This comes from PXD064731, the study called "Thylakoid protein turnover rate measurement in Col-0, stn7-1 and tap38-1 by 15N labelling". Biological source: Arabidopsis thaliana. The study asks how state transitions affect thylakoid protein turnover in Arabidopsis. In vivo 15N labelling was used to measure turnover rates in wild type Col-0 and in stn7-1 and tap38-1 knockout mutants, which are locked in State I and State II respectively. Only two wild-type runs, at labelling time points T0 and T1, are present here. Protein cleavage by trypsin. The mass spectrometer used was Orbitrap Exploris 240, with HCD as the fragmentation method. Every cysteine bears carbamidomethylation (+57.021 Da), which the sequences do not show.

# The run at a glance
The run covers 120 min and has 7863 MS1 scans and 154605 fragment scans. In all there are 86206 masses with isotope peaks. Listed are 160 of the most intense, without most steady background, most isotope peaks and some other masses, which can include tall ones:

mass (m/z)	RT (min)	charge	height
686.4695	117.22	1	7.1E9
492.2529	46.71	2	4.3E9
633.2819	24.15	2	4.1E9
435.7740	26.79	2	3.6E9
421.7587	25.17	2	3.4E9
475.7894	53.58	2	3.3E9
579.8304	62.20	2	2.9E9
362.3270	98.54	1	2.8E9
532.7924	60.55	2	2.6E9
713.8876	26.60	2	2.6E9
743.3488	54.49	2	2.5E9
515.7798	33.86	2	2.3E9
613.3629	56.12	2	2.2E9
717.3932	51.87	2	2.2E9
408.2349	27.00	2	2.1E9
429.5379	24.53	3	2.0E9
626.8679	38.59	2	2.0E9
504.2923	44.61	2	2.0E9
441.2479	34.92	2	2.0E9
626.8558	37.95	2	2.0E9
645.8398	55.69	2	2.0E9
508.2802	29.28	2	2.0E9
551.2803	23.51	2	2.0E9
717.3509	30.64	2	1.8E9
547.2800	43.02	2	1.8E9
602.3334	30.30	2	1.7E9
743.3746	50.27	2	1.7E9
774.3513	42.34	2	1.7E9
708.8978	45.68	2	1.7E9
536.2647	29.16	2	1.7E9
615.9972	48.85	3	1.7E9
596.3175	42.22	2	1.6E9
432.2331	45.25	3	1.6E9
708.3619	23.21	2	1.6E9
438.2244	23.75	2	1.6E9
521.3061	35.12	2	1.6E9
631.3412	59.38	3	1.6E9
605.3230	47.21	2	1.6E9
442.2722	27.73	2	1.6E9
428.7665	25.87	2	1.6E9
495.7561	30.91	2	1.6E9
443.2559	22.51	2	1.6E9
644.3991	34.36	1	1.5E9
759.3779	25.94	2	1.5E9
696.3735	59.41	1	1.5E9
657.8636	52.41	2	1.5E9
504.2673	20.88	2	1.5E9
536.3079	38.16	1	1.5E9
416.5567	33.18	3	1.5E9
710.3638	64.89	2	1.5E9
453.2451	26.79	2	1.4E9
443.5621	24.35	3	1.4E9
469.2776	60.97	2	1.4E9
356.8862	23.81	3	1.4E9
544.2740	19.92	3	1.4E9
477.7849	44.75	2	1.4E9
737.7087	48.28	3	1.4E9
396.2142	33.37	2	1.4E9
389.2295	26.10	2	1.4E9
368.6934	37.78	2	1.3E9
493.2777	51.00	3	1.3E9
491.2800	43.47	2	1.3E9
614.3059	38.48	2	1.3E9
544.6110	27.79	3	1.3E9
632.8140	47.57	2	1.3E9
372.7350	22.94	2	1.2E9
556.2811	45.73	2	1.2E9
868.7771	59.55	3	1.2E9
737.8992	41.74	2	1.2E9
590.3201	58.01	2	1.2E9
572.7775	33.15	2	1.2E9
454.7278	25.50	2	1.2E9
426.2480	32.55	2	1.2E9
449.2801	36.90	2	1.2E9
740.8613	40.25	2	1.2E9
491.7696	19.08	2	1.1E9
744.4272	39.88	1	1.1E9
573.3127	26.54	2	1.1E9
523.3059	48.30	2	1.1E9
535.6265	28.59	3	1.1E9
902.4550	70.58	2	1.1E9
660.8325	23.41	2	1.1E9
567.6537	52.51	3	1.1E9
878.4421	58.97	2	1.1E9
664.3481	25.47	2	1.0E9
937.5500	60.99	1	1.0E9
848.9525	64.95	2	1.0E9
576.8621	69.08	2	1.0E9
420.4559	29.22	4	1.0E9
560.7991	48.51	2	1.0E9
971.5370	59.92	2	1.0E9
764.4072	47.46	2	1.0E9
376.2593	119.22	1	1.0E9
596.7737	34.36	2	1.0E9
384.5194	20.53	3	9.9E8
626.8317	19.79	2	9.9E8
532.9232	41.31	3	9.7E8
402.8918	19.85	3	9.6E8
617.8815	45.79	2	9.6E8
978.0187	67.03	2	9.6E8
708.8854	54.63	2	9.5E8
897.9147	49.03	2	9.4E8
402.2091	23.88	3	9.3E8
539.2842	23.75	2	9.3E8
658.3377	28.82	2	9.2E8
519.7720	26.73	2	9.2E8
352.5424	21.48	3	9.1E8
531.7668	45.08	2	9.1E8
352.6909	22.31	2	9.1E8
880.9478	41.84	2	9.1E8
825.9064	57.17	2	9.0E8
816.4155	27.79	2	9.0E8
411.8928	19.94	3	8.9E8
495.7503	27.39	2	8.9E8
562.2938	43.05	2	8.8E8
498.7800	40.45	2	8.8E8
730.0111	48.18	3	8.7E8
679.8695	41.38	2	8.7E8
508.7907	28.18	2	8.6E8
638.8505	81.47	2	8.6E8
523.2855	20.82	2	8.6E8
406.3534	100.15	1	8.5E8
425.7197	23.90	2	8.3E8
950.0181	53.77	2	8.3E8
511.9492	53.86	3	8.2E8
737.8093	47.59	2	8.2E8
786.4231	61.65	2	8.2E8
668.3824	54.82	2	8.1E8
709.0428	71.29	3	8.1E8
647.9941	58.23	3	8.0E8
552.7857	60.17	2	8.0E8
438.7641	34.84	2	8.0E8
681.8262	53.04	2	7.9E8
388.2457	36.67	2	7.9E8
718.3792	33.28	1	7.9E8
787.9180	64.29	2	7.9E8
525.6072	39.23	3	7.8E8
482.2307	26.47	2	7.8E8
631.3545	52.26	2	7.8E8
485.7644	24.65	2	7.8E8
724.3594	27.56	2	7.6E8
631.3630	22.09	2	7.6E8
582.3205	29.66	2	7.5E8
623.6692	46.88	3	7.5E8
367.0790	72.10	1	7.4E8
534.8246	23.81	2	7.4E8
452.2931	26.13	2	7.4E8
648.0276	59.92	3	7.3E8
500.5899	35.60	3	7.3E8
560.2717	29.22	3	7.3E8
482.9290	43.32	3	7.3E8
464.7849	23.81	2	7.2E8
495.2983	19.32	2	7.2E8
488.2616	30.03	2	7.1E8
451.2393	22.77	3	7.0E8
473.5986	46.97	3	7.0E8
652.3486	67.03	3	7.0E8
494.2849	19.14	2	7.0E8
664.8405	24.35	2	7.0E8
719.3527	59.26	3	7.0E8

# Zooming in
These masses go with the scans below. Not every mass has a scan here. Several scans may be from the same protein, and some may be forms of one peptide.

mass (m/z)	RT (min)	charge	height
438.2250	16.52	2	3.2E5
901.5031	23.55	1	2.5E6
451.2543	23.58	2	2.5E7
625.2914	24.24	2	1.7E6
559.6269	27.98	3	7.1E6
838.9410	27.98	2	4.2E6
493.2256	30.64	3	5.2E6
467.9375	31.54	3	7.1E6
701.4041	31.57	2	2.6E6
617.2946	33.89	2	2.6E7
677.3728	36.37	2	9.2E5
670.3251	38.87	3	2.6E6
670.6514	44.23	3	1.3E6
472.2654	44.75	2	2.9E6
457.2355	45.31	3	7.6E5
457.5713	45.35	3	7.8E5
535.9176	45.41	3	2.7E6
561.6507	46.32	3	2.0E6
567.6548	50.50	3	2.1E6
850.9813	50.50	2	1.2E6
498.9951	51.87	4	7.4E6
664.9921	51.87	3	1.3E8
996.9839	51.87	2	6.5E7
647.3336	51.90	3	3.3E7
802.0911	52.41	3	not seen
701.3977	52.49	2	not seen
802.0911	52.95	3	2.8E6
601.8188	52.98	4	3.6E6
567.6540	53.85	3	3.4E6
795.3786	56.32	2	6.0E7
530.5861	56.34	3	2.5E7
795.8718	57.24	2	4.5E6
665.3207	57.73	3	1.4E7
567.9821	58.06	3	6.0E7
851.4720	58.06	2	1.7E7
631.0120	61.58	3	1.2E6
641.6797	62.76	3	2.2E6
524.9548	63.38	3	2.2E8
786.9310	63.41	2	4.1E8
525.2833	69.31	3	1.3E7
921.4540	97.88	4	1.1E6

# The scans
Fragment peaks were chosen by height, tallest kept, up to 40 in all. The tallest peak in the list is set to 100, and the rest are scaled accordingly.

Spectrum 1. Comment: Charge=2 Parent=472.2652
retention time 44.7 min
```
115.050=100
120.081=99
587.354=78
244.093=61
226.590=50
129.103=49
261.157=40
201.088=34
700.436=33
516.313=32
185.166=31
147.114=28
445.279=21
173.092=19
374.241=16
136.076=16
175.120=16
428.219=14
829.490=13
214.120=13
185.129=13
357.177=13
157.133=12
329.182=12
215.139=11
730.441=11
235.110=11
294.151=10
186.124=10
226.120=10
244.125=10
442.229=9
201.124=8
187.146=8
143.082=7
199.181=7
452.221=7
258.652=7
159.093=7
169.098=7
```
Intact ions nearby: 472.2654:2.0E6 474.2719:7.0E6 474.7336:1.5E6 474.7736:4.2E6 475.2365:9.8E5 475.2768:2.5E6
Sequence: (carb)-AEIAAALNK - 90%
Source protein: AT4g32260/F10M6_100 (PDE334, Q42139)
Marked peaks: 147.114 y1, 261.157 y2, 374.241 y3, 445.279 y4, 516.313 y5, 587.354 y6, 700.436 y7, 829.490 y8, 115.050 b1, 244.093 b2, 357.177 b3, 428.219 b4, 129.103 y1-H2O, 329.182 a3, 143.082 internal-AA, 157.133 internal-IA-CO, 185.129 internal-IA, 214.120 internal-AAA

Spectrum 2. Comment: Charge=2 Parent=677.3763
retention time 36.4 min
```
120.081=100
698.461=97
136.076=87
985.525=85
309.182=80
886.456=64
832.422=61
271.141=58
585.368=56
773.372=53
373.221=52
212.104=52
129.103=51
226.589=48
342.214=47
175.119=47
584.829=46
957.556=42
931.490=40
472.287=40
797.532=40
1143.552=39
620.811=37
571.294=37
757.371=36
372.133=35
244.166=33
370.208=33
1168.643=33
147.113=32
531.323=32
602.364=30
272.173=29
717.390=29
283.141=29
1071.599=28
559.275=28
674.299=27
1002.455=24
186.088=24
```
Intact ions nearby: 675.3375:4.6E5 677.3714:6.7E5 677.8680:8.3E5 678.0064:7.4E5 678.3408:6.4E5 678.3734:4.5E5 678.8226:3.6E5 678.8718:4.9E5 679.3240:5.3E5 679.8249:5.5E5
Sequence: ANPNCVLIVTPR - 99%
Source protein: Esterase/lipase/thioesterase family protein (F18B3.70, Q9SVL9)
Marked peaks: 175.119 y1, 272.173 y2, 373.221 y3, 472.287 y4, 585.368 y5, 698.461 y6, 797.532 y7, 957.556 y8, 1071.599 y9, 1168.643 y10, 584.829 y10++, 186.088 b2, 283.141 b3, 372.133 internal-PNC

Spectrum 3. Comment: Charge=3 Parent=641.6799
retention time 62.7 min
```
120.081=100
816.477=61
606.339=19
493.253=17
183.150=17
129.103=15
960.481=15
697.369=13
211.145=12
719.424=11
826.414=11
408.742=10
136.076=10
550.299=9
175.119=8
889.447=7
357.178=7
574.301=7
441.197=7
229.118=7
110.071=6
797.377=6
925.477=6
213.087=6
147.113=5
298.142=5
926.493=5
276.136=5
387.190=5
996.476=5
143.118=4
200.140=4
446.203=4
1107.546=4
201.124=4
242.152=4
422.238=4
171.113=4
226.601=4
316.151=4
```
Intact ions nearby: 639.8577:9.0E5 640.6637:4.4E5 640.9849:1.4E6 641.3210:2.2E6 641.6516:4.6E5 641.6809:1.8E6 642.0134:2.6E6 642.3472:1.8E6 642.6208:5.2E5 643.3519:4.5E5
Sequence: DSLAKPYNAFPLIGFNR - 99%
Source protein: Esterase/lipase/thioesterase family protein (F18B3.70, Q9SVL9)
Marked peaks: 175.119 y1, 493.253 y4, 606.339 y5, 719.424 y6, 816.477 y7, 408.742 y7++, 316.151 b3, 387.190 b4, 889.447 b8, 960.481 b9, 1107.546 b10, 298.142 b3-H2O, 143.118 internal-IG-CO, 171.113 internal-IG, 183.150 internal-PL-CO, 200.140 internal-AK, 201.124 internal-SL, 211.145 internal-PL, 446.203 internal-PYNA, 120.081 immonium F, 136.076 immonium Y

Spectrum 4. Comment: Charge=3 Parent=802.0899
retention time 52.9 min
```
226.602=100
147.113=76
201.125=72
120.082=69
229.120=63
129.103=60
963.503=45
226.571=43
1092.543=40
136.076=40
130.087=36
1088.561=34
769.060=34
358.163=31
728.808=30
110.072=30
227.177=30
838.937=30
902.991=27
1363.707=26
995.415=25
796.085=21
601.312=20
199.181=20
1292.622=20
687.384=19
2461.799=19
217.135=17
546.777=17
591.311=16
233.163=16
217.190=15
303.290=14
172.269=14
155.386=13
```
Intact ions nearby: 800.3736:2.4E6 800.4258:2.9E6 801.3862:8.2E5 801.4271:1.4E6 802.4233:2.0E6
Sequence: VEEELKEALASLESQ(deam)KEETIK - 85%
Source protein: AT4g32260/F10M6_100 (PDE334, Q42139)
Marked peaks: 147.113 y1, 963.503 y8, 1092.543 y9, 546.777 y9++, 1363.707 y12, 838.937 y15++, 902.991 y16++, 1088.561 y19++, 769.060 y20+++, 229.120 b2, 358.163 b3, 129.103 y1-H2O, 130.087 y1-NH3, 601.312 y5-H2O, 591.311 b11-H2O++, 201.125 a2, 796.085 p-H2O+++

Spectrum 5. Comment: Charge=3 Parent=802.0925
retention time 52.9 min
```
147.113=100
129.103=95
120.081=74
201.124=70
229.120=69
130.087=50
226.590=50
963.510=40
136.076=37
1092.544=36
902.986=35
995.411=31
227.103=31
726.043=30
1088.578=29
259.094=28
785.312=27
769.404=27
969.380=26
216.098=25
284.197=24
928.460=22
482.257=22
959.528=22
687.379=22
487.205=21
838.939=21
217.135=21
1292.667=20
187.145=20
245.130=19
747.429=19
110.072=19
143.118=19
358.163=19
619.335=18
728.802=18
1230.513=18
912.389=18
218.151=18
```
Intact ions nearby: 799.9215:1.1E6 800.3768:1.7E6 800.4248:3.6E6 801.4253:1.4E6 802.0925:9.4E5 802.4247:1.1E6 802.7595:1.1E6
Same precursor as scan 4 and at about the same time. The peaks in common include scan 4's b2, b3, y1, y8, y9, y15++, y16++ and y19++.
Sequence: VEEELKEALASLESQ(deam)KEETIK - 98%
Source protein: AT4g32260/F10M6_100 (PDE334, Q42139)
Marked peaks: 147.113 y1, 619.335 y5, 747.429 y6, 963.510 y8, 482.257 y8++, 1092.544 y9, 1292.667 y11, 838.939 y15++, 902.986 y16++, 959.528 y17++, 1088.578 y19++, 229.120 b2, 358.163 b3, 487.205 b4, 928.460 b8, 129.103 y1-H2O, 130.087 y1-NH3, 201.124 a2, 259.094 internal-EE

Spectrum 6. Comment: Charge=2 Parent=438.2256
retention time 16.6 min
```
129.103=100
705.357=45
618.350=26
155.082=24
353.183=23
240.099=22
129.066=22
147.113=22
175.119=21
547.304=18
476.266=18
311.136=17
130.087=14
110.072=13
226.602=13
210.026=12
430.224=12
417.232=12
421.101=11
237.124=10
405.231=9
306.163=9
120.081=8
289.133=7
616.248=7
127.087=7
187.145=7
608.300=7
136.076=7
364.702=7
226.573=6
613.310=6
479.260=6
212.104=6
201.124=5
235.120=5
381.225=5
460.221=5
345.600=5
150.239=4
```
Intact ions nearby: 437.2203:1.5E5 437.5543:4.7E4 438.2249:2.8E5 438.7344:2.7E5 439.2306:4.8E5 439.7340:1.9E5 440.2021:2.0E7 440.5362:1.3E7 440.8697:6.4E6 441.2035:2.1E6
Sequence: EQAAAVMR - 99%
Source protein: AT4g32260/F10M6_100 (PDE334, Q42139)
Marked peaks: 175.119 y1, 306.163 y2, 405.231 y3, 476.266 y4, 547.304 y5, 618.350 y6, 289.133 y2-NH3, 240.099 b2-H2O, 311.136 b3-H2O

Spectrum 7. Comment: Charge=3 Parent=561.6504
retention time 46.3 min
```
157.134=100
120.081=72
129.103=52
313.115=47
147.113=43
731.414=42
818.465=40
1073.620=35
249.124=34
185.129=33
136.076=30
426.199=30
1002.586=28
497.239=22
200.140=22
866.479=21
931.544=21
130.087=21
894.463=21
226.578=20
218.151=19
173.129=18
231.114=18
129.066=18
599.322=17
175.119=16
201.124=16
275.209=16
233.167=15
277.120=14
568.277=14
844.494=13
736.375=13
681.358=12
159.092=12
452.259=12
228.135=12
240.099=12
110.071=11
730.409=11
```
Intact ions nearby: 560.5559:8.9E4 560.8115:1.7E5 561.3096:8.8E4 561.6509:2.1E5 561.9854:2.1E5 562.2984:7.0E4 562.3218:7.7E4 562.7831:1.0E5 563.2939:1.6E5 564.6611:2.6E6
Sequence: ALD(-h2o)SQIAALSEDIVKK - 70%; or ALDS(-h2o)QIAALSEDIVKK - 20%
The fragments leave the site open.
Source protein: AT4g32260/F10M6_100 (PDE334, Q42139)
Marked peaks for the leading candidate: 147.113 y1, 275.209 y2, 818.465 y7, 931.544 y8, 1002.586 y9, 1073.620 y10, 185.129 b2, 497.239 b5, 681.358 b7, 129.103 y1-H2O, 130.087 y1-NH3, 157.134 a2, 313.115 internal-D(-h2o)SQ, 426.199 internal-LD(-h2o)SQ

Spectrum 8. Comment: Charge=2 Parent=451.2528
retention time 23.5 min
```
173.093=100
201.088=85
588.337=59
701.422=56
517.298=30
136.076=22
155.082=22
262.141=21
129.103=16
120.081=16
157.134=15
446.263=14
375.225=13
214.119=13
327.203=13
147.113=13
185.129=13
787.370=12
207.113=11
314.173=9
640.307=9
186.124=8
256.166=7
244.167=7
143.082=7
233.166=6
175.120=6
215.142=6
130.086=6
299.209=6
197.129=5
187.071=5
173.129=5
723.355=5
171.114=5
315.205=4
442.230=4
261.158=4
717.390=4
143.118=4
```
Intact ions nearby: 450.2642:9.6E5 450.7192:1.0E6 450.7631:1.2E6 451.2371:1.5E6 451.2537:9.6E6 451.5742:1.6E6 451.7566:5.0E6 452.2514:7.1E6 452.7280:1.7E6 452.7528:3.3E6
Sequence: AEIAAALN(deam)K - 99%
Source protein: AT4g32260/F10M6_100 (PDE334, Q42139)
Marked peaks: 147.113 y1, 262.141 y2, 375.225 y3, 446.263 y4, 517.298 y5, 588.337 y6, 701.422 y7, 201.088 b2, 314.173 b3, 129.103 y1-H2O, 130.086 y1-NH3, 173.093 a2, 143.082 internal-AA, 157.134 internal-IA-CO, 185.129 internal-IA, 214.119 internal-AAA, 256.166 internal-IAA, 327.203 internal-IAAA

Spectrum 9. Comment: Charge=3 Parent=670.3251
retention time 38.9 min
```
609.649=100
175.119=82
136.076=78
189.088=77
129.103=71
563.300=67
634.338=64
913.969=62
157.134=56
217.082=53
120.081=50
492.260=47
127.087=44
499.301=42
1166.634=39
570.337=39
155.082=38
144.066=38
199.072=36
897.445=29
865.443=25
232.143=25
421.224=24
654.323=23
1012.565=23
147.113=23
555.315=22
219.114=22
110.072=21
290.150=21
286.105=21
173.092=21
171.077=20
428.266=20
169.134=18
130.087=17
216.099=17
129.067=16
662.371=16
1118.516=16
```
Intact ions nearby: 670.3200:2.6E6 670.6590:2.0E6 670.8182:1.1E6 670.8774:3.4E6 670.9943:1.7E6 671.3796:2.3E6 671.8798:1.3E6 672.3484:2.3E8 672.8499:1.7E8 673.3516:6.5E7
Sequence: DTSTEVKELDEQAAAVM(ox)R - 90%
Source protein: AT4g32260/F10M6_100 (PDE334, Q42139)
Marked peaks: 175.119 y1, 421.224 y3, 492.260 y4, 563.300 y5, 634.338 y6, 217.082 b2, 1118.516 b10, 499.301 y5-CH4SO, 570.337 y6-CH4SO, 199.072 b2-H2O, 286.105 b3-H2O, 189.088 a2

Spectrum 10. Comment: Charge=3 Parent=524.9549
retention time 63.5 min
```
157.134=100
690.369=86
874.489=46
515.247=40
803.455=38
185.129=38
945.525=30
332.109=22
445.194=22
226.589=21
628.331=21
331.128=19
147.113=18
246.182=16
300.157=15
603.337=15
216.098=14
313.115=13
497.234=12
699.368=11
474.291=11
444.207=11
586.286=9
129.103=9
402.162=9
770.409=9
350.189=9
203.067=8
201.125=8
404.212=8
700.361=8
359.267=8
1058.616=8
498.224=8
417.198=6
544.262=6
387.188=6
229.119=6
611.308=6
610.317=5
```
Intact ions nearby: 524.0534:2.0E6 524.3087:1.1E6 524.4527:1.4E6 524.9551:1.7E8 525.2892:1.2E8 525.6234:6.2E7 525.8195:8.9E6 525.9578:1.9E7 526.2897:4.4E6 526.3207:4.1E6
Sequence: ALDSQIAALSEDIVK - 99%
Source protein: AT4g32260/F10M6_100 (PDE334, Q42139)
Marked peaks: 147.113 y1, 246.182 y2, 359.267 y3, 474.291 y4, 603.337 y5, 690.369 y6, 803.455 y7, 874.489 y8, 945.525 y9, 1058.616 y10, 185.129 b2, 300.157 b3, 387.188 b4, 515.247 b5, 628.331 b6, 699.368 b7, 770.409 b8, 129.103 y1-H2O, 497.234 b5-H2O, 498.224 b5-NH3, 610.317 b6-H2O, 611.308 b6-NH3, 157.134 a2, 201.125 internal-LS, 203.067 internal-DS, 216.098 internal-SQ, 229.119 internal-LD, 313.115 internal-DSQ-H2O, 331.128 internal-DSQ, 332.109 internal-SED, 444.207 internal-LDSQ, 445.194 internal-LSED

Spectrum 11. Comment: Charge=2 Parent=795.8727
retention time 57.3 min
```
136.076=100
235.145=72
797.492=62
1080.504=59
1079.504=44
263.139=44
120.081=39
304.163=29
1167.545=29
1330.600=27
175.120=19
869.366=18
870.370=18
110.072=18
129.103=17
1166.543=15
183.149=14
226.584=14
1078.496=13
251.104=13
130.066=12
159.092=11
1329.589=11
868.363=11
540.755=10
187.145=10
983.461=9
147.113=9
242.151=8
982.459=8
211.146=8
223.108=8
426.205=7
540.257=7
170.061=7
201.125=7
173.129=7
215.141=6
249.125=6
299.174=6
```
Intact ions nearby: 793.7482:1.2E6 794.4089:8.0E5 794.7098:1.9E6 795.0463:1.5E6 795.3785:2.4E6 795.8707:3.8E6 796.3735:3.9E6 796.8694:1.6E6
Sequence: VYYSPLGNFMDQ(deam)R - 98%
Source protein: AT4g32260/F10M6_100 (PDE334, Q42139)
Marked peaks: 175.120 y1, 304.163 y2, 868.363 y7, 1078.496 y9, 263.139 b2, 426.205 b3, 235.145 a2, 183.149 internal-PL-CO, 211.146 internal-PL, 223.108 internal-YS-CO, 251.104 internal-YS, 120.081 immonium F, 136.076 immonium Y

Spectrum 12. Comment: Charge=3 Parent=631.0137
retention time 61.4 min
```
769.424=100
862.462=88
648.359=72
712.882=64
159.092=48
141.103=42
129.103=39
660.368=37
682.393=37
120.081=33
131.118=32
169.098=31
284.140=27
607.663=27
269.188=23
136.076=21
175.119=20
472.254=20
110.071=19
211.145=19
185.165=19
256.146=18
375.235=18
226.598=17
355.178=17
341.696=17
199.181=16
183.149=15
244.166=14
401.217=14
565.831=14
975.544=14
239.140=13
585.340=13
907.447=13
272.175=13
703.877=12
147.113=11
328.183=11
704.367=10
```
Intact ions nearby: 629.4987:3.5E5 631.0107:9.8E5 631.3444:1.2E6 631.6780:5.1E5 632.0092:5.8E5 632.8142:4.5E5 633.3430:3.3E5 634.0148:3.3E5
Sequence: IPLLCIQAANDPIAPER - 90%
Source protein: Esterase/lipase/thioesterase family protein (F18B3.70, Q9SVL9)
Marked peaks: 175.119 y1, 401.217 y3, 472.254 y4, 585.340 y5, 682.393 y6, 341.696 y6++, 211.145 b2, 183.149 a2

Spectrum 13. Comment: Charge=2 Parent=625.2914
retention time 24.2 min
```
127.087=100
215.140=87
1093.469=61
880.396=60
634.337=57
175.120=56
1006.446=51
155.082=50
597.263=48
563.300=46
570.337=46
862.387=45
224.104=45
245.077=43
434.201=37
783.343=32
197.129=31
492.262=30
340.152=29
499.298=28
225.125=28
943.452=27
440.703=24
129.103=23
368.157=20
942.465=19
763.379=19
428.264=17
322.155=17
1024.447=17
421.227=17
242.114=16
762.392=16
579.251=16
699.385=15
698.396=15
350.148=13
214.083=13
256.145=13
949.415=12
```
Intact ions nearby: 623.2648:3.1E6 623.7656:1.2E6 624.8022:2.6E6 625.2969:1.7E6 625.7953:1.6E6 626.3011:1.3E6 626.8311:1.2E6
Compared with scan 9, the neutral mass is about 759.39 Da lighter. Recurring here: scan 9's y1, y3, y4, y5 and y6.
Sequence: ELDEQ(deam)AAAVM(ox)R - 90%; or ELDEQAAAVM(ox)R with an M+1 precursor - 10%
Either deamidation, or the instrument picked a heavier isotope.
Source protein: AT4g32260/F10M6_100 (PDE334, Q42139)
Marked peaks for the leading candidate: 175.120 y1, 322.155 y2, 421.227 y3, 492.262 y4, 563.300 y5, 634.337 y6, 763.379 y7, 428.264 y4-CH4SO, 499.298 y5-CH4SO, 570.337 y6-CH4SO, 699.385 y7-CH4SO, 943.452 y9-CH4SO, 225.125 b2-H2O, 340.152 b3-H2O, 215.140 a2

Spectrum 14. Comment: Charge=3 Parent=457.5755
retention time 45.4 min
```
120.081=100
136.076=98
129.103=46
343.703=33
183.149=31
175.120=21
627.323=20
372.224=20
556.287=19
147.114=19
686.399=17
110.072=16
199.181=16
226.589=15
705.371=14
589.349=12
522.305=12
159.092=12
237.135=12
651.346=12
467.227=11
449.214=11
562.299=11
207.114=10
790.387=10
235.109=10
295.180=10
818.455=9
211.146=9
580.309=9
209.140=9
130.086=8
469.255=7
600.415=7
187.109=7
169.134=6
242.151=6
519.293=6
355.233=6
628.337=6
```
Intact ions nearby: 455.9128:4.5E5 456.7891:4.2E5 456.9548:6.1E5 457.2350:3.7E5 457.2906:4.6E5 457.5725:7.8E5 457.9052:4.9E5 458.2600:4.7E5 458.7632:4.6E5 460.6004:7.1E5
Sequence: HVETIYASFFR with an M+1 precursor - 90%
Source protein: Esterase/lipase/thioesterase family protein (F18B3.70, Q9SVL9)
Marked peaks: 175.120 y1, 469.255 y3, 556.287 y4, 627.323 y5, 790.387 y6, 237.135 b2, 467.227 b4, 580.309 b5, 449.214 b4-H2O, 562.299 b5-H2O, 209.140 a2, 207.114 internal-YA-CO, 235.109 internal-YA, 110.072 immonium H, 120.081 immonium F, 136.076 immonium Y

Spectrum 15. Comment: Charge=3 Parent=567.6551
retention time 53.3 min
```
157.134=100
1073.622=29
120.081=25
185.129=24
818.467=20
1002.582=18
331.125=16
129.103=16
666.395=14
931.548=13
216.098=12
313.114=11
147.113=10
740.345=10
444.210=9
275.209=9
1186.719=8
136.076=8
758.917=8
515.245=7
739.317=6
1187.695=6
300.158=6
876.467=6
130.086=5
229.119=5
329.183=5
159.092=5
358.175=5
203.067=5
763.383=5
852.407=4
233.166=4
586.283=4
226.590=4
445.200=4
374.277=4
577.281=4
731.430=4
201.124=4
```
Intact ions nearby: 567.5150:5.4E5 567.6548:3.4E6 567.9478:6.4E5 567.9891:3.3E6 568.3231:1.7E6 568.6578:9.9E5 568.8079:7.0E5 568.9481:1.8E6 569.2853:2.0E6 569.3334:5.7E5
Relative to scan 10, this peptide measures about 128.10 Da heavier. Shared peaks include that scan's b2, b3, b5 and y1. Moved by the same mass: scan 10's y2 to 374.277 (y3 here), y5 to 731.430 (y6 here), y6 to 818.467 (y7 here), y7 to 931.548 (y8 here), y8 to 1002.582 (y9 here).
Sequence: ALDSQIAALSEDIVKK - 99%
Source protein: AT4g32260/F10M6_100 (PDE334, Q42139)
Marked peaks: 147.113 y1, 275.209 y2, 374.277 y3, 731.430 y6, 818.467 y7, 931.548 y8, 1002.582 y9, 1073.622 y10, 1186.719 y11, 758.917 y14++, 185.129 b2, 300.158 b3, 515.245 b5, 129.103 y1-H2O, 130.086 y1-NH3, 157.134 a2, 201.124 internal-LS, 203.067 internal-DS, 216.098 internal-SQ, 229.119 internal-LD, 313.114 internal-DSQ-H2O, 329.183 internal-SQI, 331.125 internal-DSQ, 444.210 internal-LDSQ

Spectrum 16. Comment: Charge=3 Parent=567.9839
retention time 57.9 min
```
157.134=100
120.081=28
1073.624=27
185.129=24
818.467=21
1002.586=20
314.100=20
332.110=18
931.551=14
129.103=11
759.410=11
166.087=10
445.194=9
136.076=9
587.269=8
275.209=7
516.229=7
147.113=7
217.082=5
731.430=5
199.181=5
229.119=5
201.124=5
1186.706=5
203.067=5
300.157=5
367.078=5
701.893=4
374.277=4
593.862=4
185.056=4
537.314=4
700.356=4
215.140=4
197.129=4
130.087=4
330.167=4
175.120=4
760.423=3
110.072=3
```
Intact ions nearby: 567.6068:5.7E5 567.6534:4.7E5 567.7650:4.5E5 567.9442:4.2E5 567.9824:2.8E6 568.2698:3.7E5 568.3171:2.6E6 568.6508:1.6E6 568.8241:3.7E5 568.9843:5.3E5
Compared with scan 15, this peptide measures about 0.99 Da heavier. Recurring here: scan 15's y2, y3, y6, y7, y8, y9, y10 and y11. Shifted by that mass, divided by the ion's charge: that scan's b5 to 516.229, y14++ to 759.410.
Sequence: ALDSQ(deam)IAALSEDIVKK - 95%
Source protein: AT4g32260/F10M6_100 (PDE334, Q42139)
Marked peaks: 147.113 y1, 275.209 y2, 374.277 y3, 731.430 y6, 818.467 y7, 931.551 y8, 1002.586 y9, 1073.624 y10, 537.314 y10++, 1186.706 y11, 593.862 y11++, 701.893 y13++, 759.410 y14++, 185.129 b2, 300.157 b3, 516.229 b5, 700.356 b7, 129.103 y1-H2O, 130.087 y1-NH3, 157.134 a2, 185.056 internal-DS-H2O, 201.124 internal-LS, 203.067 internal-DS, 217.082 internal-SQ(deam), 229.119 internal-LD, 314.100 internal-DSQ(deam)-H2O, 330.167 internal-SQ(deam)I, 332.110 internal-DSQ(deam), 445.194 internal-LDSQ(deam)

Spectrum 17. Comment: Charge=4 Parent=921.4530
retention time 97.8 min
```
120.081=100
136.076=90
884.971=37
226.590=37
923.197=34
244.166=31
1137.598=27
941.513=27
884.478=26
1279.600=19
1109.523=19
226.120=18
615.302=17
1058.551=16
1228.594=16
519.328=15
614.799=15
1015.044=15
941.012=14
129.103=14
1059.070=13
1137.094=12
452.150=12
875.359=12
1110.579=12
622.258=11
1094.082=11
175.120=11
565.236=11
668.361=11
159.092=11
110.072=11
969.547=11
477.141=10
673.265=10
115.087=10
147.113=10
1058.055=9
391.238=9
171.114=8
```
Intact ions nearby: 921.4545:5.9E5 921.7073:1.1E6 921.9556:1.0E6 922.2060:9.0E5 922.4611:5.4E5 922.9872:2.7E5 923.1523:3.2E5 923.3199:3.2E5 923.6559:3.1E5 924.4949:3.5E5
Sequence: GCGDSPVTTPQFYSASFLGDIGEVIDHVVDKFPK - 90%
Source protein: Esterase/lipase/thioesterase family protein (F18B3.70, Q9SVL9)
Marked peaks: 147.113 y1, 244.166 y2, 391.238 y3, 519.328 y4, 969.547 y8, 884.478 y16++, 941.012 y17++, 1058.055 y19++, 1137.094 y21++, 477.141 b5, 673.265 b7, 875.359 b9, 129.103 y1-H2O, 171.114 internal-LG, 226.120 internal-PQ, 110.072 immonium H, 120.081 immonium F, 136.076 immonium Y, 941.513 y17++ M+1, 1058.551 y19++ M+1, 1137.598 y21++ M+1

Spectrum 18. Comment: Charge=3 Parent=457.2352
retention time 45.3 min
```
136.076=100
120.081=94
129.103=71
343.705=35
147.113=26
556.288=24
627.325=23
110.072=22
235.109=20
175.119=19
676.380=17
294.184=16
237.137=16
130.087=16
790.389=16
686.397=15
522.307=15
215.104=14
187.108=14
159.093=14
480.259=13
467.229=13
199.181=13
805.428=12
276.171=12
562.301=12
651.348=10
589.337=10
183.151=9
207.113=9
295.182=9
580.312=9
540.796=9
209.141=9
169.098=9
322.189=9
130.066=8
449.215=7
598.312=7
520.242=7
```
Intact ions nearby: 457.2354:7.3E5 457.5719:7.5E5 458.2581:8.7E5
Sequence: HVETIYASFFR - 99%
Source protein: Esterase/lipase/thioesterase family protein (F18B3.70, Q9SVL9)
Marked peaks: 175.119 y1, 322.189 y2, 556.288 y4, 627.325 y5, 790.389 y6, 237.137 b2, 467.229 b4, 580.312 b5, 449.215 b4-H2O, 562.301 b5-H2O, 209.141 a2, 207.113 internal-YA-CO, 235.109 internal-YA, 110.072 immonium H, 120.081 immonium F, 136.076 immonium Y

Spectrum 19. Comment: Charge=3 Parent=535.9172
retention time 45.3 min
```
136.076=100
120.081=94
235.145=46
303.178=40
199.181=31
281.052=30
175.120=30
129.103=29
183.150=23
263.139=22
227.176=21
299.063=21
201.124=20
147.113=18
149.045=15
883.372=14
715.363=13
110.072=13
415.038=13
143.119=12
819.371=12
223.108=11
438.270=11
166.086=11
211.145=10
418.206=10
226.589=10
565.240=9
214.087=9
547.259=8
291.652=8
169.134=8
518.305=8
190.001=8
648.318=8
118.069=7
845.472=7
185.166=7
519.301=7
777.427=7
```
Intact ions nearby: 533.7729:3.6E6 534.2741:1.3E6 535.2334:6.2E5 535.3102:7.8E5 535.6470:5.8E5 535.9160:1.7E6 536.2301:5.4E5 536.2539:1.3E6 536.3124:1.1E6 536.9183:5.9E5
Against scan 11, this peptide measures about 15.00 Da heavier. The peaks in common include scan 11's b2 and y1. Shifted by that mass: scan 11's y7 to 883.372.
Sequence: VYYSPLGNFM(ox)DQR - 99%
Source protein: AT4g32260/F10M6_100 (PDE334, Q42139)
Marked peaks: 175.120 y1, 303.178 y2, 418.206 y3, 565.240 y4, 883.372 y7, 547.259 y9++, 263.139 b2, 819.371 y7-CH4SO, 235.145 a2, 183.150 internal-PL-CO, 211.145 internal-PL, 120.081 immonium F, 136.076 immonium Y

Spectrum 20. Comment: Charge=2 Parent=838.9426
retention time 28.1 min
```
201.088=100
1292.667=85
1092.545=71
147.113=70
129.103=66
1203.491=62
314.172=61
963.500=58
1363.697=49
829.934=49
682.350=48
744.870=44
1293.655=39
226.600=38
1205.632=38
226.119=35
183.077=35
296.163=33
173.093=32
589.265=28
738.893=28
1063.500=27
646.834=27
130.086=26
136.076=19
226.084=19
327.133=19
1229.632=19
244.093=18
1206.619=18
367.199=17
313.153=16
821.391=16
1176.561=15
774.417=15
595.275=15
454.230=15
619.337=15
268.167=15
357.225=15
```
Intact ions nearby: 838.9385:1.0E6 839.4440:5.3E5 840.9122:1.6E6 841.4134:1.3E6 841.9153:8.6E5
Relative to scan 4, the neutral mass is about 727.38 Da lighter. The peaks in common include scan 4's y1, y8, y9 and y12.
Sequence: EALASLESQ(deam)KEETIK - 95%
Source protein: AT4g32260/F10M6_100 (PDE334, Q42139)
Marked peaks: 147.113 y1, 619.337 y5, 963.500 y8, 1092.545 y9, 1205.632 y10, 1292.667 y11, 646.834 y11++, 1363.697 y12, 682.350 y12++, 738.893 y13++, 774.417 y14++, 201.088 b2, 314.172 b3, 129.103 y1-H2O, 130.086 y1-NH3, 183.077 b2-H2O, 296.163 b3-H2O, 367.199 b4-H2O, 454.230 b5-H2O, 173.093 a2, 829.934 p-H2O++

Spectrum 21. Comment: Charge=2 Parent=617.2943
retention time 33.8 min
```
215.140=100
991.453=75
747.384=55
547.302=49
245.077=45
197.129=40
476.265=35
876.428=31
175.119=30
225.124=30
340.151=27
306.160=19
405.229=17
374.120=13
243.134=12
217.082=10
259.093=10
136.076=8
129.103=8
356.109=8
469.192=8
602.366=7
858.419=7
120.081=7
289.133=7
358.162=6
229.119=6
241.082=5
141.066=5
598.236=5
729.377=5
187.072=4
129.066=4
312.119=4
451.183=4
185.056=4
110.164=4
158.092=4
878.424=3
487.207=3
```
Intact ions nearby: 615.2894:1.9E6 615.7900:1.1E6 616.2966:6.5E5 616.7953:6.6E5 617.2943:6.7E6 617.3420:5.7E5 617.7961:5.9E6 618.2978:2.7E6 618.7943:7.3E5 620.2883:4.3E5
Against scan 13, this peptide measures about 15.99 Da lighter. Recurring here: scan 13's y1. Shifted by that mass: that scan's y2 to 306.160, y3 to 405.229, y4 to 476.265, y5 to 547.302, y7 to 747.384.
Sequence: ELDEQ(deam)AAAVMR - 99%
Source protein: AT4g32260/F10M6_100 (PDE334, Q42139)
Marked peaks: 175.119 y1, 306.160 y2, 405.229 y3, 476.265 y4, 547.302 y5, 747.384 y7, 876.428 y8, 991.453 y9, 243.134 b2, 358.162 b3, 487.207 b4, 158.092 y1-NH3, 289.133 y2-NH3, 858.419 y8-H2O, 225.124 b2-H2O, 340.151 b3-H2O, 469.192 b4-H2O, 598.236 b5-H2O, 215.140 a2, 217.082 internal-DE-CO, 229.119 internal-LD, 241.082 internal-EQ(deam)-H2O, 245.077 internal-DE, 259.093 internal-EQ(deam), 356.109 internal-DEQ(deam)-H2O, 374.120 internal-DEQ(deam)

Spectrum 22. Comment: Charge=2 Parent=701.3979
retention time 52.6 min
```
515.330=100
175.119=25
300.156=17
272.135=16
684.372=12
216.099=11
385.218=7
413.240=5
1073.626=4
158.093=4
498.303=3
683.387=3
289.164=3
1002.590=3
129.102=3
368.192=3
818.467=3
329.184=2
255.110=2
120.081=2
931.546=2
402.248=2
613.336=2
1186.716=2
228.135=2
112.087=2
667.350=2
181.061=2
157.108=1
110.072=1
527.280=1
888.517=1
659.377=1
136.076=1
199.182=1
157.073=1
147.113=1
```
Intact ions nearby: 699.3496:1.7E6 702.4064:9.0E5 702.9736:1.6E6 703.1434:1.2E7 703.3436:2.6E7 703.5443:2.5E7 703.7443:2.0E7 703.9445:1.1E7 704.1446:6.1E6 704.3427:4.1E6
Against scan 15, the neutral mass is about 299.16 Da lighter. Shared peaks include scan 15's y1, y7, y8, y9, y10 and y11.
Sequence: SQIAALSEDIVKK - 90%
Source protein: AT4g32260/F10M6_100 (PDE334, Q42139)
Marked peaks: 147.113 y1, 818.467 y7, 931.546 y8, 1002.590 y9, 1073.626 y10, 1186.716 y11, 216.099 b2, 329.184 b3, 129.102 y1-H2O

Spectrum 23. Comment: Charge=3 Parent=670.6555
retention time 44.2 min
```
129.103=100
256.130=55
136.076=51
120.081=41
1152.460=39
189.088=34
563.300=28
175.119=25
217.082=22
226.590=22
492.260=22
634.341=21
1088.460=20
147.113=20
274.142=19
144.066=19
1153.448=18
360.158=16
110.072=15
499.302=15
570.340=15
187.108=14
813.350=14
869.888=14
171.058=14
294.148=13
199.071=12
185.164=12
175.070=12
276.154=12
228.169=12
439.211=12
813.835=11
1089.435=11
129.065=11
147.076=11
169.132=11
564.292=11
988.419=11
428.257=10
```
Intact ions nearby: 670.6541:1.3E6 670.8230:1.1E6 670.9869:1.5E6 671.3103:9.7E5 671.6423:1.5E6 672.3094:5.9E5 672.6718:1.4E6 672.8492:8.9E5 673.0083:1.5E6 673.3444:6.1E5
Sequence: DTSTEVKELDEQAAAVM(ox)R with an M+1 precursor - 75%
Source protein: AT4g32260/F10M6_100 (PDE334, Q42139), if the peptide is right
Marked peaks: 175.119 y1, 492.260 y4, 563.300 y5, 634.341 y6, 217.082 b2, 499.302 y5-CH4SO, 570.340 y6-CH4SO, 199.071 b2-H2O, 189.088 a2

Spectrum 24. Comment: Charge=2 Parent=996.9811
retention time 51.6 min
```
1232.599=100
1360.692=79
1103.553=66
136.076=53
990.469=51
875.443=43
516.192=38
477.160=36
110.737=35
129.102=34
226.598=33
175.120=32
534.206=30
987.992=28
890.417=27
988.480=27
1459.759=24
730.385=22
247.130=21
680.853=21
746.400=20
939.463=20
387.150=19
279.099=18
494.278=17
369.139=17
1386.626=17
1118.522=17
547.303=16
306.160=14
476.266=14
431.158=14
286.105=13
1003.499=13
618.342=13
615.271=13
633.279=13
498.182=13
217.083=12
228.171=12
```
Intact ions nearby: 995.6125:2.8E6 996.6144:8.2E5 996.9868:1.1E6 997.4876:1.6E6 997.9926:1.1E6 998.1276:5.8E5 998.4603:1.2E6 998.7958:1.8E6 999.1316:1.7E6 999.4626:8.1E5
Relative to scan 9, the neutral mass is about 16.01 Da lighter. Shared peaks include scan 9's b2, b10 and y1. Moved by the same mass: scan 9's y4 to 476.266, y5 to 547.303, y6 to 618.342.
Sequence: DTSTEVKELDEQAAAVMR - 99%
Source protein: AT4g32260/F10M6_100 (PDE334, Q42139)
Marked peaks: 175.120 y1, 306.160 y2, 476.266 y4, 547.303 y5, 618.342 y6, 746.400 y7, 875.443 y8, 990.469 y9, 1103.553 y10, 1232.599 y11, 1360.692 y12, 680.853 y12++, 1459.759 y13, 730.385 y13++, 939.463 y17++, 217.083 b2, 534.206 b5, 633.279 b6, 890.417 b8, 1003.499 b9, 1118.522 b10, 286.105 b3-H2O, 387.150 b4-H2O, 516.192 b5-H2O, 615.271 b6-H2O, 988.480 p-NH3++, 228.171 internal-VK

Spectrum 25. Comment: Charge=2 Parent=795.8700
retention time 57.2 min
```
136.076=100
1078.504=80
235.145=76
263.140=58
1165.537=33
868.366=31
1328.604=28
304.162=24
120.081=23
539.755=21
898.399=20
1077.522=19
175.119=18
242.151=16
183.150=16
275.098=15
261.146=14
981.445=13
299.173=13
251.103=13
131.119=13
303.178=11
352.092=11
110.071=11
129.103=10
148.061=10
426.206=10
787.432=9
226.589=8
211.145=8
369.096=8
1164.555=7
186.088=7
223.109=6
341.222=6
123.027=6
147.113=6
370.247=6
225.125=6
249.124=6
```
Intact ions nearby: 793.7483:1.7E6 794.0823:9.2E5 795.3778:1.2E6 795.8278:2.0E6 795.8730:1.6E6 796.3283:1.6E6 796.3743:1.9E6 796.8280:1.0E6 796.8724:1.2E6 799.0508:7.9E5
Same precursor as scan 11 and at about the same time. Recurring here: scan 11's b2, b3, y1, y2, y7 and y9.
Sequence: VYYSPLGNFMDQ(deam)R - 75%; or VYYSPLGN(deam)FMDQR - 20%
The fragments leave the site open.
Source protein: AT4g32260/F10M6_100 (PDE334, Q42139)
Marked peaks for the leading candidate: 175.119 y1, 304.162 y2, 868.366 y7, 981.445 y8, 1078.504 y9, 539.755 y9++, 1165.537 y10, 1328.604 y11, 263.140 b2, 426.206 b3, 235.145 a2, 183.150 internal-PL-CO, 211.145 internal-PL, 223.109 internal-YS-CO, 251.103 internal-YS, 120.081 immonium F, 136.076 immonium Y

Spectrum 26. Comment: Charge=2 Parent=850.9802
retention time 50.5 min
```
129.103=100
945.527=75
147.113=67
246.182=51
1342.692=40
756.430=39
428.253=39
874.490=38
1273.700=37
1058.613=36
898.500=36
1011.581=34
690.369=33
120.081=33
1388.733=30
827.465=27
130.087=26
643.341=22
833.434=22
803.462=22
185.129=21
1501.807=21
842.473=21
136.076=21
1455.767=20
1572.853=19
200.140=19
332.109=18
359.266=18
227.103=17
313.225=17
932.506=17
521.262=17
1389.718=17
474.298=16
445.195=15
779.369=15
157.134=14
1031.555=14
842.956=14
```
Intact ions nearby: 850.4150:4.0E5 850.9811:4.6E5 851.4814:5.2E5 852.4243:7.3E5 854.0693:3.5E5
Against scan 10, the neutral mass is about 128.10 Da heavier. The peaks in common include scan 10's y2, y3, y4, y6, y7, y8, y9 and y10. Moved by the same mass: scan 10's b2 to 313.225 (b3 here), b3 to 428.253 (b4 here), b5 to 643.341 (b6 here), b6 to 756.430 (b7 here), b7 to 827.465 (b8 here).
Sequence: KALDSQIAALSEDIVK - 99%
Source protein: AT4g32260/F10M6_100 (PDE334, Q42139)
Marked peaks: 147.113 y1, 246.182 y2, 359.266 y3, 474.298 y4, 690.369 y6, 803.462 y7, 874.490 y8, 945.527 y9, 1058.613 y10, 1273.700 y12, 1388.733 y13, 1501.807 y14, 1572.853 y15, 200.140 b2, 313.225 b3, 428.253 b4, 643.341 b6, 756.430 b7, 827.465 b8, 898.500 b9, 1011.581 b10, 1342.692 b13, 1455.767 b14, 129.103 y1-H2O, 130.087 y1-NH3, 842.473 p-NH3++, 157.134 internal-AL-CO, 185.129 internal-AL, 332.109 internal-SED, 445.195 internal-LSED

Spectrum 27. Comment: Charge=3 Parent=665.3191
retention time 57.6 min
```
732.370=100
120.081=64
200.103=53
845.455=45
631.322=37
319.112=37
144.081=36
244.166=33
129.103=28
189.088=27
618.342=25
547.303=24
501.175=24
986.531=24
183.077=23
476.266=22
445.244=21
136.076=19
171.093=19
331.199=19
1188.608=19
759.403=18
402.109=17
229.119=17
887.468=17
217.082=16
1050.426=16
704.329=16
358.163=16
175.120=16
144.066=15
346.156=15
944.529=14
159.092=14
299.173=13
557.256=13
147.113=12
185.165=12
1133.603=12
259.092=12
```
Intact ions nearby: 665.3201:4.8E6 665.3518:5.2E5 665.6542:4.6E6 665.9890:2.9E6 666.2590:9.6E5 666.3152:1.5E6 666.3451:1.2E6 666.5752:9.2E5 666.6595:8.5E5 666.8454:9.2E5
Sequence: DTSTEVKELDEQ(deam)AAAVMR - 50%; or DTSTEVKELDEQAAAVMR with an M+1 precursor - 25%
Either deamidation, or the instrument picked a heavier isotope.
Source protein: AT4g32260/F10M6_100 (PDE334, Q42139), if the peptide is right
Marked peaks for the leading candidate: 175.120 y1, 476.266 y4, 547.303 y5, 618.342 y6, 217.082 b2, 189.088 a2

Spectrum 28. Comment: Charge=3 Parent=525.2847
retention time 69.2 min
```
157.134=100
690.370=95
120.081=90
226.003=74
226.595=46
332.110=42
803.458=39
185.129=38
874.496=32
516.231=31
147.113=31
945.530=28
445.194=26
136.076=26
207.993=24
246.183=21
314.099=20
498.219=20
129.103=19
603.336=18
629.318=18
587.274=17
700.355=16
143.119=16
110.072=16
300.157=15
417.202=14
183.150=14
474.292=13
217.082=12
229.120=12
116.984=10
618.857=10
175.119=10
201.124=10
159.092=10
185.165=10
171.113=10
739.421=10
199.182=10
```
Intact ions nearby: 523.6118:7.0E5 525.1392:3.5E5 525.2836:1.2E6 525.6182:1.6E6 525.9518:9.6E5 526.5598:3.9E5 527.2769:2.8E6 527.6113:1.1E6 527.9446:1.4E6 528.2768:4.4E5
Against scan 10, the neutral mass is about 0.99 Da heavier. Recurring here: that scan's y1, y2, y4, y5, y6, y7, y8 and y9. Shifted by that mass: scan 10's b5 to 516.231, b6 to 629.318, b7 to 700.355.
Sequence: ALDSQ(deam)IAALSEDIVK - 98%
Source protein: AT4g32260/F10M6_100 (PDE334, Q42139)
Marked peaks: 147.113 y1, 246.183 y2, 474.292 y4, 603.336 y5, 690.370 y6, 803.458 y7, 874.496 y8, 945.530 y9, 185.129 b2, 300.157 b3, 516.231 b5, 629.318 b6, 700.355 b7, 129.103 y1-H2O, 498.219 b5-H2O, 157.134 a2, 201.124 internal-LS, 217.082 internal-SQ(deam), 229.120 internal-LD, 314.099 internal-DSQ(deam)-H2O, 332.110 internal-DSQ(deam), 445.194 internal-LDSQ(deam)

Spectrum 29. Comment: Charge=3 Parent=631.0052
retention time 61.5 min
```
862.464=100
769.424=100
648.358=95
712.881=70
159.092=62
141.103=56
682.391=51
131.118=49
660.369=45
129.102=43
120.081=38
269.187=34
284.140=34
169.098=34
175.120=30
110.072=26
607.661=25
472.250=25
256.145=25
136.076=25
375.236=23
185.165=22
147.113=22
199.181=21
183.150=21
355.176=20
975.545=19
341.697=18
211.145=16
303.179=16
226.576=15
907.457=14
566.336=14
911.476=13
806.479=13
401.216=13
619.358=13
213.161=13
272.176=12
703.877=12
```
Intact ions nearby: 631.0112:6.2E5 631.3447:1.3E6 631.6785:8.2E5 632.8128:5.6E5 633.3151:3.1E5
Same precursor as scan 12 and at about the same time. The peaks in common include that scan's b2, y1, y3, y4, y6 and y6++.
Sequence: IPLLCIQAANDPIAPER - 90%
Source protein: Esterase/lipase/thioesterase family protein (F18B3.70, Q9SVL9)
Marked peaks: 175.120 y1, 401.216 y3, 472.250 y4, 682.391 y6, 341.697 y6++, 211.145 b2, 183.150 a2

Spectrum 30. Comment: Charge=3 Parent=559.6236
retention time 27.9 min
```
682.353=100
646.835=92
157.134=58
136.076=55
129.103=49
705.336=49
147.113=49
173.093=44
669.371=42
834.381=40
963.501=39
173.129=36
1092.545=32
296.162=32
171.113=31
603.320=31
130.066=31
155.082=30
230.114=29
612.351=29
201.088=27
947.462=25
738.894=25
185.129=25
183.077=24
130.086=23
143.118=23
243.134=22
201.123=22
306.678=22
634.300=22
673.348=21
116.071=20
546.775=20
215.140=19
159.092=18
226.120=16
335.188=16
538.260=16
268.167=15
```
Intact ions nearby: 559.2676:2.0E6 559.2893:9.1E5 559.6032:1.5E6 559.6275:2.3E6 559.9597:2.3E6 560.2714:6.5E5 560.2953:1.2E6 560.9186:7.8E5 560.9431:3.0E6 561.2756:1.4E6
Same neutral mass as scan 20, in a different charge state and at about the same time. The peaks in common include that scan's b2, y1, y8, y9, y11++, y12++ and y13++.
Sequence: EALASLESQ(deam)KEETIK - 90%
Source protein: AT4g32260/F10M6_100 (PDE334, Q42139)
Marked peaks: 147.113 y1, 963.501 y8, 1092.545 y9, 546.775 y9++, 603.320 y10++, 646.835 y11++, 682.353 y12++, 738.894 y13++, 201.088 b2, 129.103 y1-H2O, 130.086 y1-NH3, 538.260 y9-NH3++, 673.348 y12-H2O++, 183.077 b2-H2O, 296.162 b3-H2O, 173.093 a2, 157.134 internal-AL-CO, 173.129 internal-SL-CO, 185.129 internal-AL, 201.123 internal-SL, 215.140 internal-TI, 243.134 internal-LE

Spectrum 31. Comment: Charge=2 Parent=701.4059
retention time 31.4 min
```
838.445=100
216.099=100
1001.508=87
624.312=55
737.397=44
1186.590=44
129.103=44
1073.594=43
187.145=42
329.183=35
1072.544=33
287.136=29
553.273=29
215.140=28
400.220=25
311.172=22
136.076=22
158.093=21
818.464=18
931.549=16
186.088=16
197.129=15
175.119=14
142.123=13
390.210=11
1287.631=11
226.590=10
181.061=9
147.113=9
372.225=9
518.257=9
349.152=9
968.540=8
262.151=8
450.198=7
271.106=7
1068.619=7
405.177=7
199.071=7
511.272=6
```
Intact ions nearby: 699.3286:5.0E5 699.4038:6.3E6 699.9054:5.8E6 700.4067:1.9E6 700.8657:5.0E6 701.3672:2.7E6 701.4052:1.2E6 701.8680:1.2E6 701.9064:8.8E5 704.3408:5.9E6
Same precursor as scan 22, but 21 min earlier. The peaks in common include that scan's b2, b3, y1, y7 and y8.
Sequence: SQIAALSEDIVKK - 99%
Source protein: AT4g32260/F10M6_100 (PDE334, Q42139)
Marked peaks: 147.113 y1, 818.464 y7, 931.549 y8, 216.099 b2, 329.183 b3, 400.220 b4, 129.103 y1-H2O, 199.071 b2-NH3, 311.172 b3-H2O, 372.225 a4

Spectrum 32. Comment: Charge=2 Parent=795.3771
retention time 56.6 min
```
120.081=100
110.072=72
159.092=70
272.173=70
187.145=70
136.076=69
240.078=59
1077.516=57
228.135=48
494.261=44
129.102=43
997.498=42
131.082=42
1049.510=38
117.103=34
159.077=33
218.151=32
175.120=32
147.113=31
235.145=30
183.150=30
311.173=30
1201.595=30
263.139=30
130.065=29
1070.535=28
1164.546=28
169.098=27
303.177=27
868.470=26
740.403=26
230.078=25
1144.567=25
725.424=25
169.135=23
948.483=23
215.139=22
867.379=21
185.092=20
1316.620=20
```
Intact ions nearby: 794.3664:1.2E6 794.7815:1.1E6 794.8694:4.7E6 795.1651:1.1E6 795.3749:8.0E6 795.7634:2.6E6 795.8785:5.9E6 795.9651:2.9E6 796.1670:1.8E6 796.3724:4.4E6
Relative to scan 11, this peptide measures about 0.99 Da lighter. The peaks in common include that scan's b2 and y1. Shifted by that mass: that scan's y2 to 303.177, y7 to 867.379, y9 to 1077.516.
Sequence: VYYSPLGNFMDQR - 95%
Source protein: AT4g32260/F10M6_100 (PDE334, Q42139)
Marked peaks: 175.120 y1, 303.177 y2, 867.379 y7, 1077.516 y9, 1164.546 y10, 263.139 b2, 235.145 a2, 120.081 immonium F, 136.076 immonium Y

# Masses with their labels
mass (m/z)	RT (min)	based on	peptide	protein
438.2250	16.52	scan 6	EQAAAVMR	PDE334
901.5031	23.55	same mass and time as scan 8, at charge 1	AEIAAALN(deam)K	PDE334
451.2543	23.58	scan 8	AEIAAALN(deam)K	PDE334
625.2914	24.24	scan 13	ELDEQ(deam)AAAVM(ox)R	PDE334
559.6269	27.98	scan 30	EALASLESQ(deam)KEETIK	PDE334
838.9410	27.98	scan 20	EALASLESQ(deam)KEETIK	PDE334
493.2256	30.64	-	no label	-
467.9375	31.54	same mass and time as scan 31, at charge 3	SQIAALSEDIVKK	PDE334
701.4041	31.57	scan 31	SQIAALSEDIVKK	PDE334
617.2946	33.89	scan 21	ELDEQ(deam)AAAVMR	PDE334
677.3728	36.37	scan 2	ANPNCVLIVTPR	F18B3.70
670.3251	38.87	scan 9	DTSTEVKELDEQAAAVM(ox)R	PDE334
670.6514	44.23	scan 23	DTSTEVKELDEQAAAVM(ox)R with an M+1 precursor (uncertain)	PDE334, if the peptide is right
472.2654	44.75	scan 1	(carb)-AEIAAALNK	PDE334
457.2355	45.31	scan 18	HVETIYASFFR	F18B3.70
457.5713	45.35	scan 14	HVETIYASFFR with an M+1 precursor	F18B3.70
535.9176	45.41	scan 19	VYYSPLGNFM(ox)DQR	PDE334
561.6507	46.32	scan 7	ALD(-h2o)SQIAALSEDIVKK (site uncertain)	PDE334
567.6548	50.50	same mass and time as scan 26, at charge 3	KALDSQIAALSEDIVK	PDE334
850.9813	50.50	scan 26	KALDSQIAALSEDIVK	PDE334
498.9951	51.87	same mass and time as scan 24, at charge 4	DTSTEVKELDEQAAAVMR	PDE334
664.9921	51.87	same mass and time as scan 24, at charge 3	DTSTEVKELDEQAAAVMR	PDE334
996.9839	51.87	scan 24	DTSTEVKELDEQAAAVMR	PDE334
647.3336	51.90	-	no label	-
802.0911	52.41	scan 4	VEEELKEALASLESQ(deam)KEETIK	PDE334
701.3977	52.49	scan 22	SQIAALSEDIVKK	PDE334
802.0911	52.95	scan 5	VEEELKEALASLESQ(deam)KEETIK	PDE334
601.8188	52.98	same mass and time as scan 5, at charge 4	VEEELKEALASLESQ(deam)KEETIK	PDE334
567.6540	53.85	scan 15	ALDSQIAALSEDIVKK	PDE334
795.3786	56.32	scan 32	VYYSPLGNFMDQR	PDE334
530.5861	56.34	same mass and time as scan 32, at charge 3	VYYSPLGNFMDQR	PDE334
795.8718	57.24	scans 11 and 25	VYYSPLGNFMDQ(deam)R	PDE334
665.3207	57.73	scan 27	DTSTEVKELDEQ(deam)AAAVMR (only a guess)	PDE334, if the peptide is right
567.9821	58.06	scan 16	ALDSQ(deam)IAALSEDIVKK	PDE334
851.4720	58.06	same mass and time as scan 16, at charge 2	ALDSQ(deam)IAALSEDIVKK	PDE334
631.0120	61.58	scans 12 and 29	IPLLCIQAANDPIAPER	F18B3.70
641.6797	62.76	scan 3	DSLAKPYNAFPLIGFNR	F18B3.70
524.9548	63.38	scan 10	ALDSQIAALSEDIVK	PDE334
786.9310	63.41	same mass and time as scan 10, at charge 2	ALDSQIAALSEDIVK	PDE334
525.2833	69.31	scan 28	ALDSQ(deam)IAALSEDIVK	PDE334
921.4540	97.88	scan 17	GCGDSPVTTPQFYSASFLGDIGEVIDHVVDKFPK	F18B3.70

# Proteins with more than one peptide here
- Scans 1, 4, 5, 6, 7, 8, 9, 10, 11, 13, 15, 16, 19, 20, 21, 22, 24, 25, 26, 28, 30, 31 and 32: 11 peptides of AT4g32260/F10M6_100 (PDE334, Q42139). These scans cover residues 105-117, 130-147, 151-159 and 179-215 of its 219 residues. Scans 23 and 27 may belong here too.
- Scans 2, 3, 12, 14, 17, 18 and 29: 5 peptides of Esterase/lipase/thioesterase family protein (F18B3.70, Q9SVL9). These scans cover residues 59-86, 161-194, 321-337 and 346-357 of its 408 residues.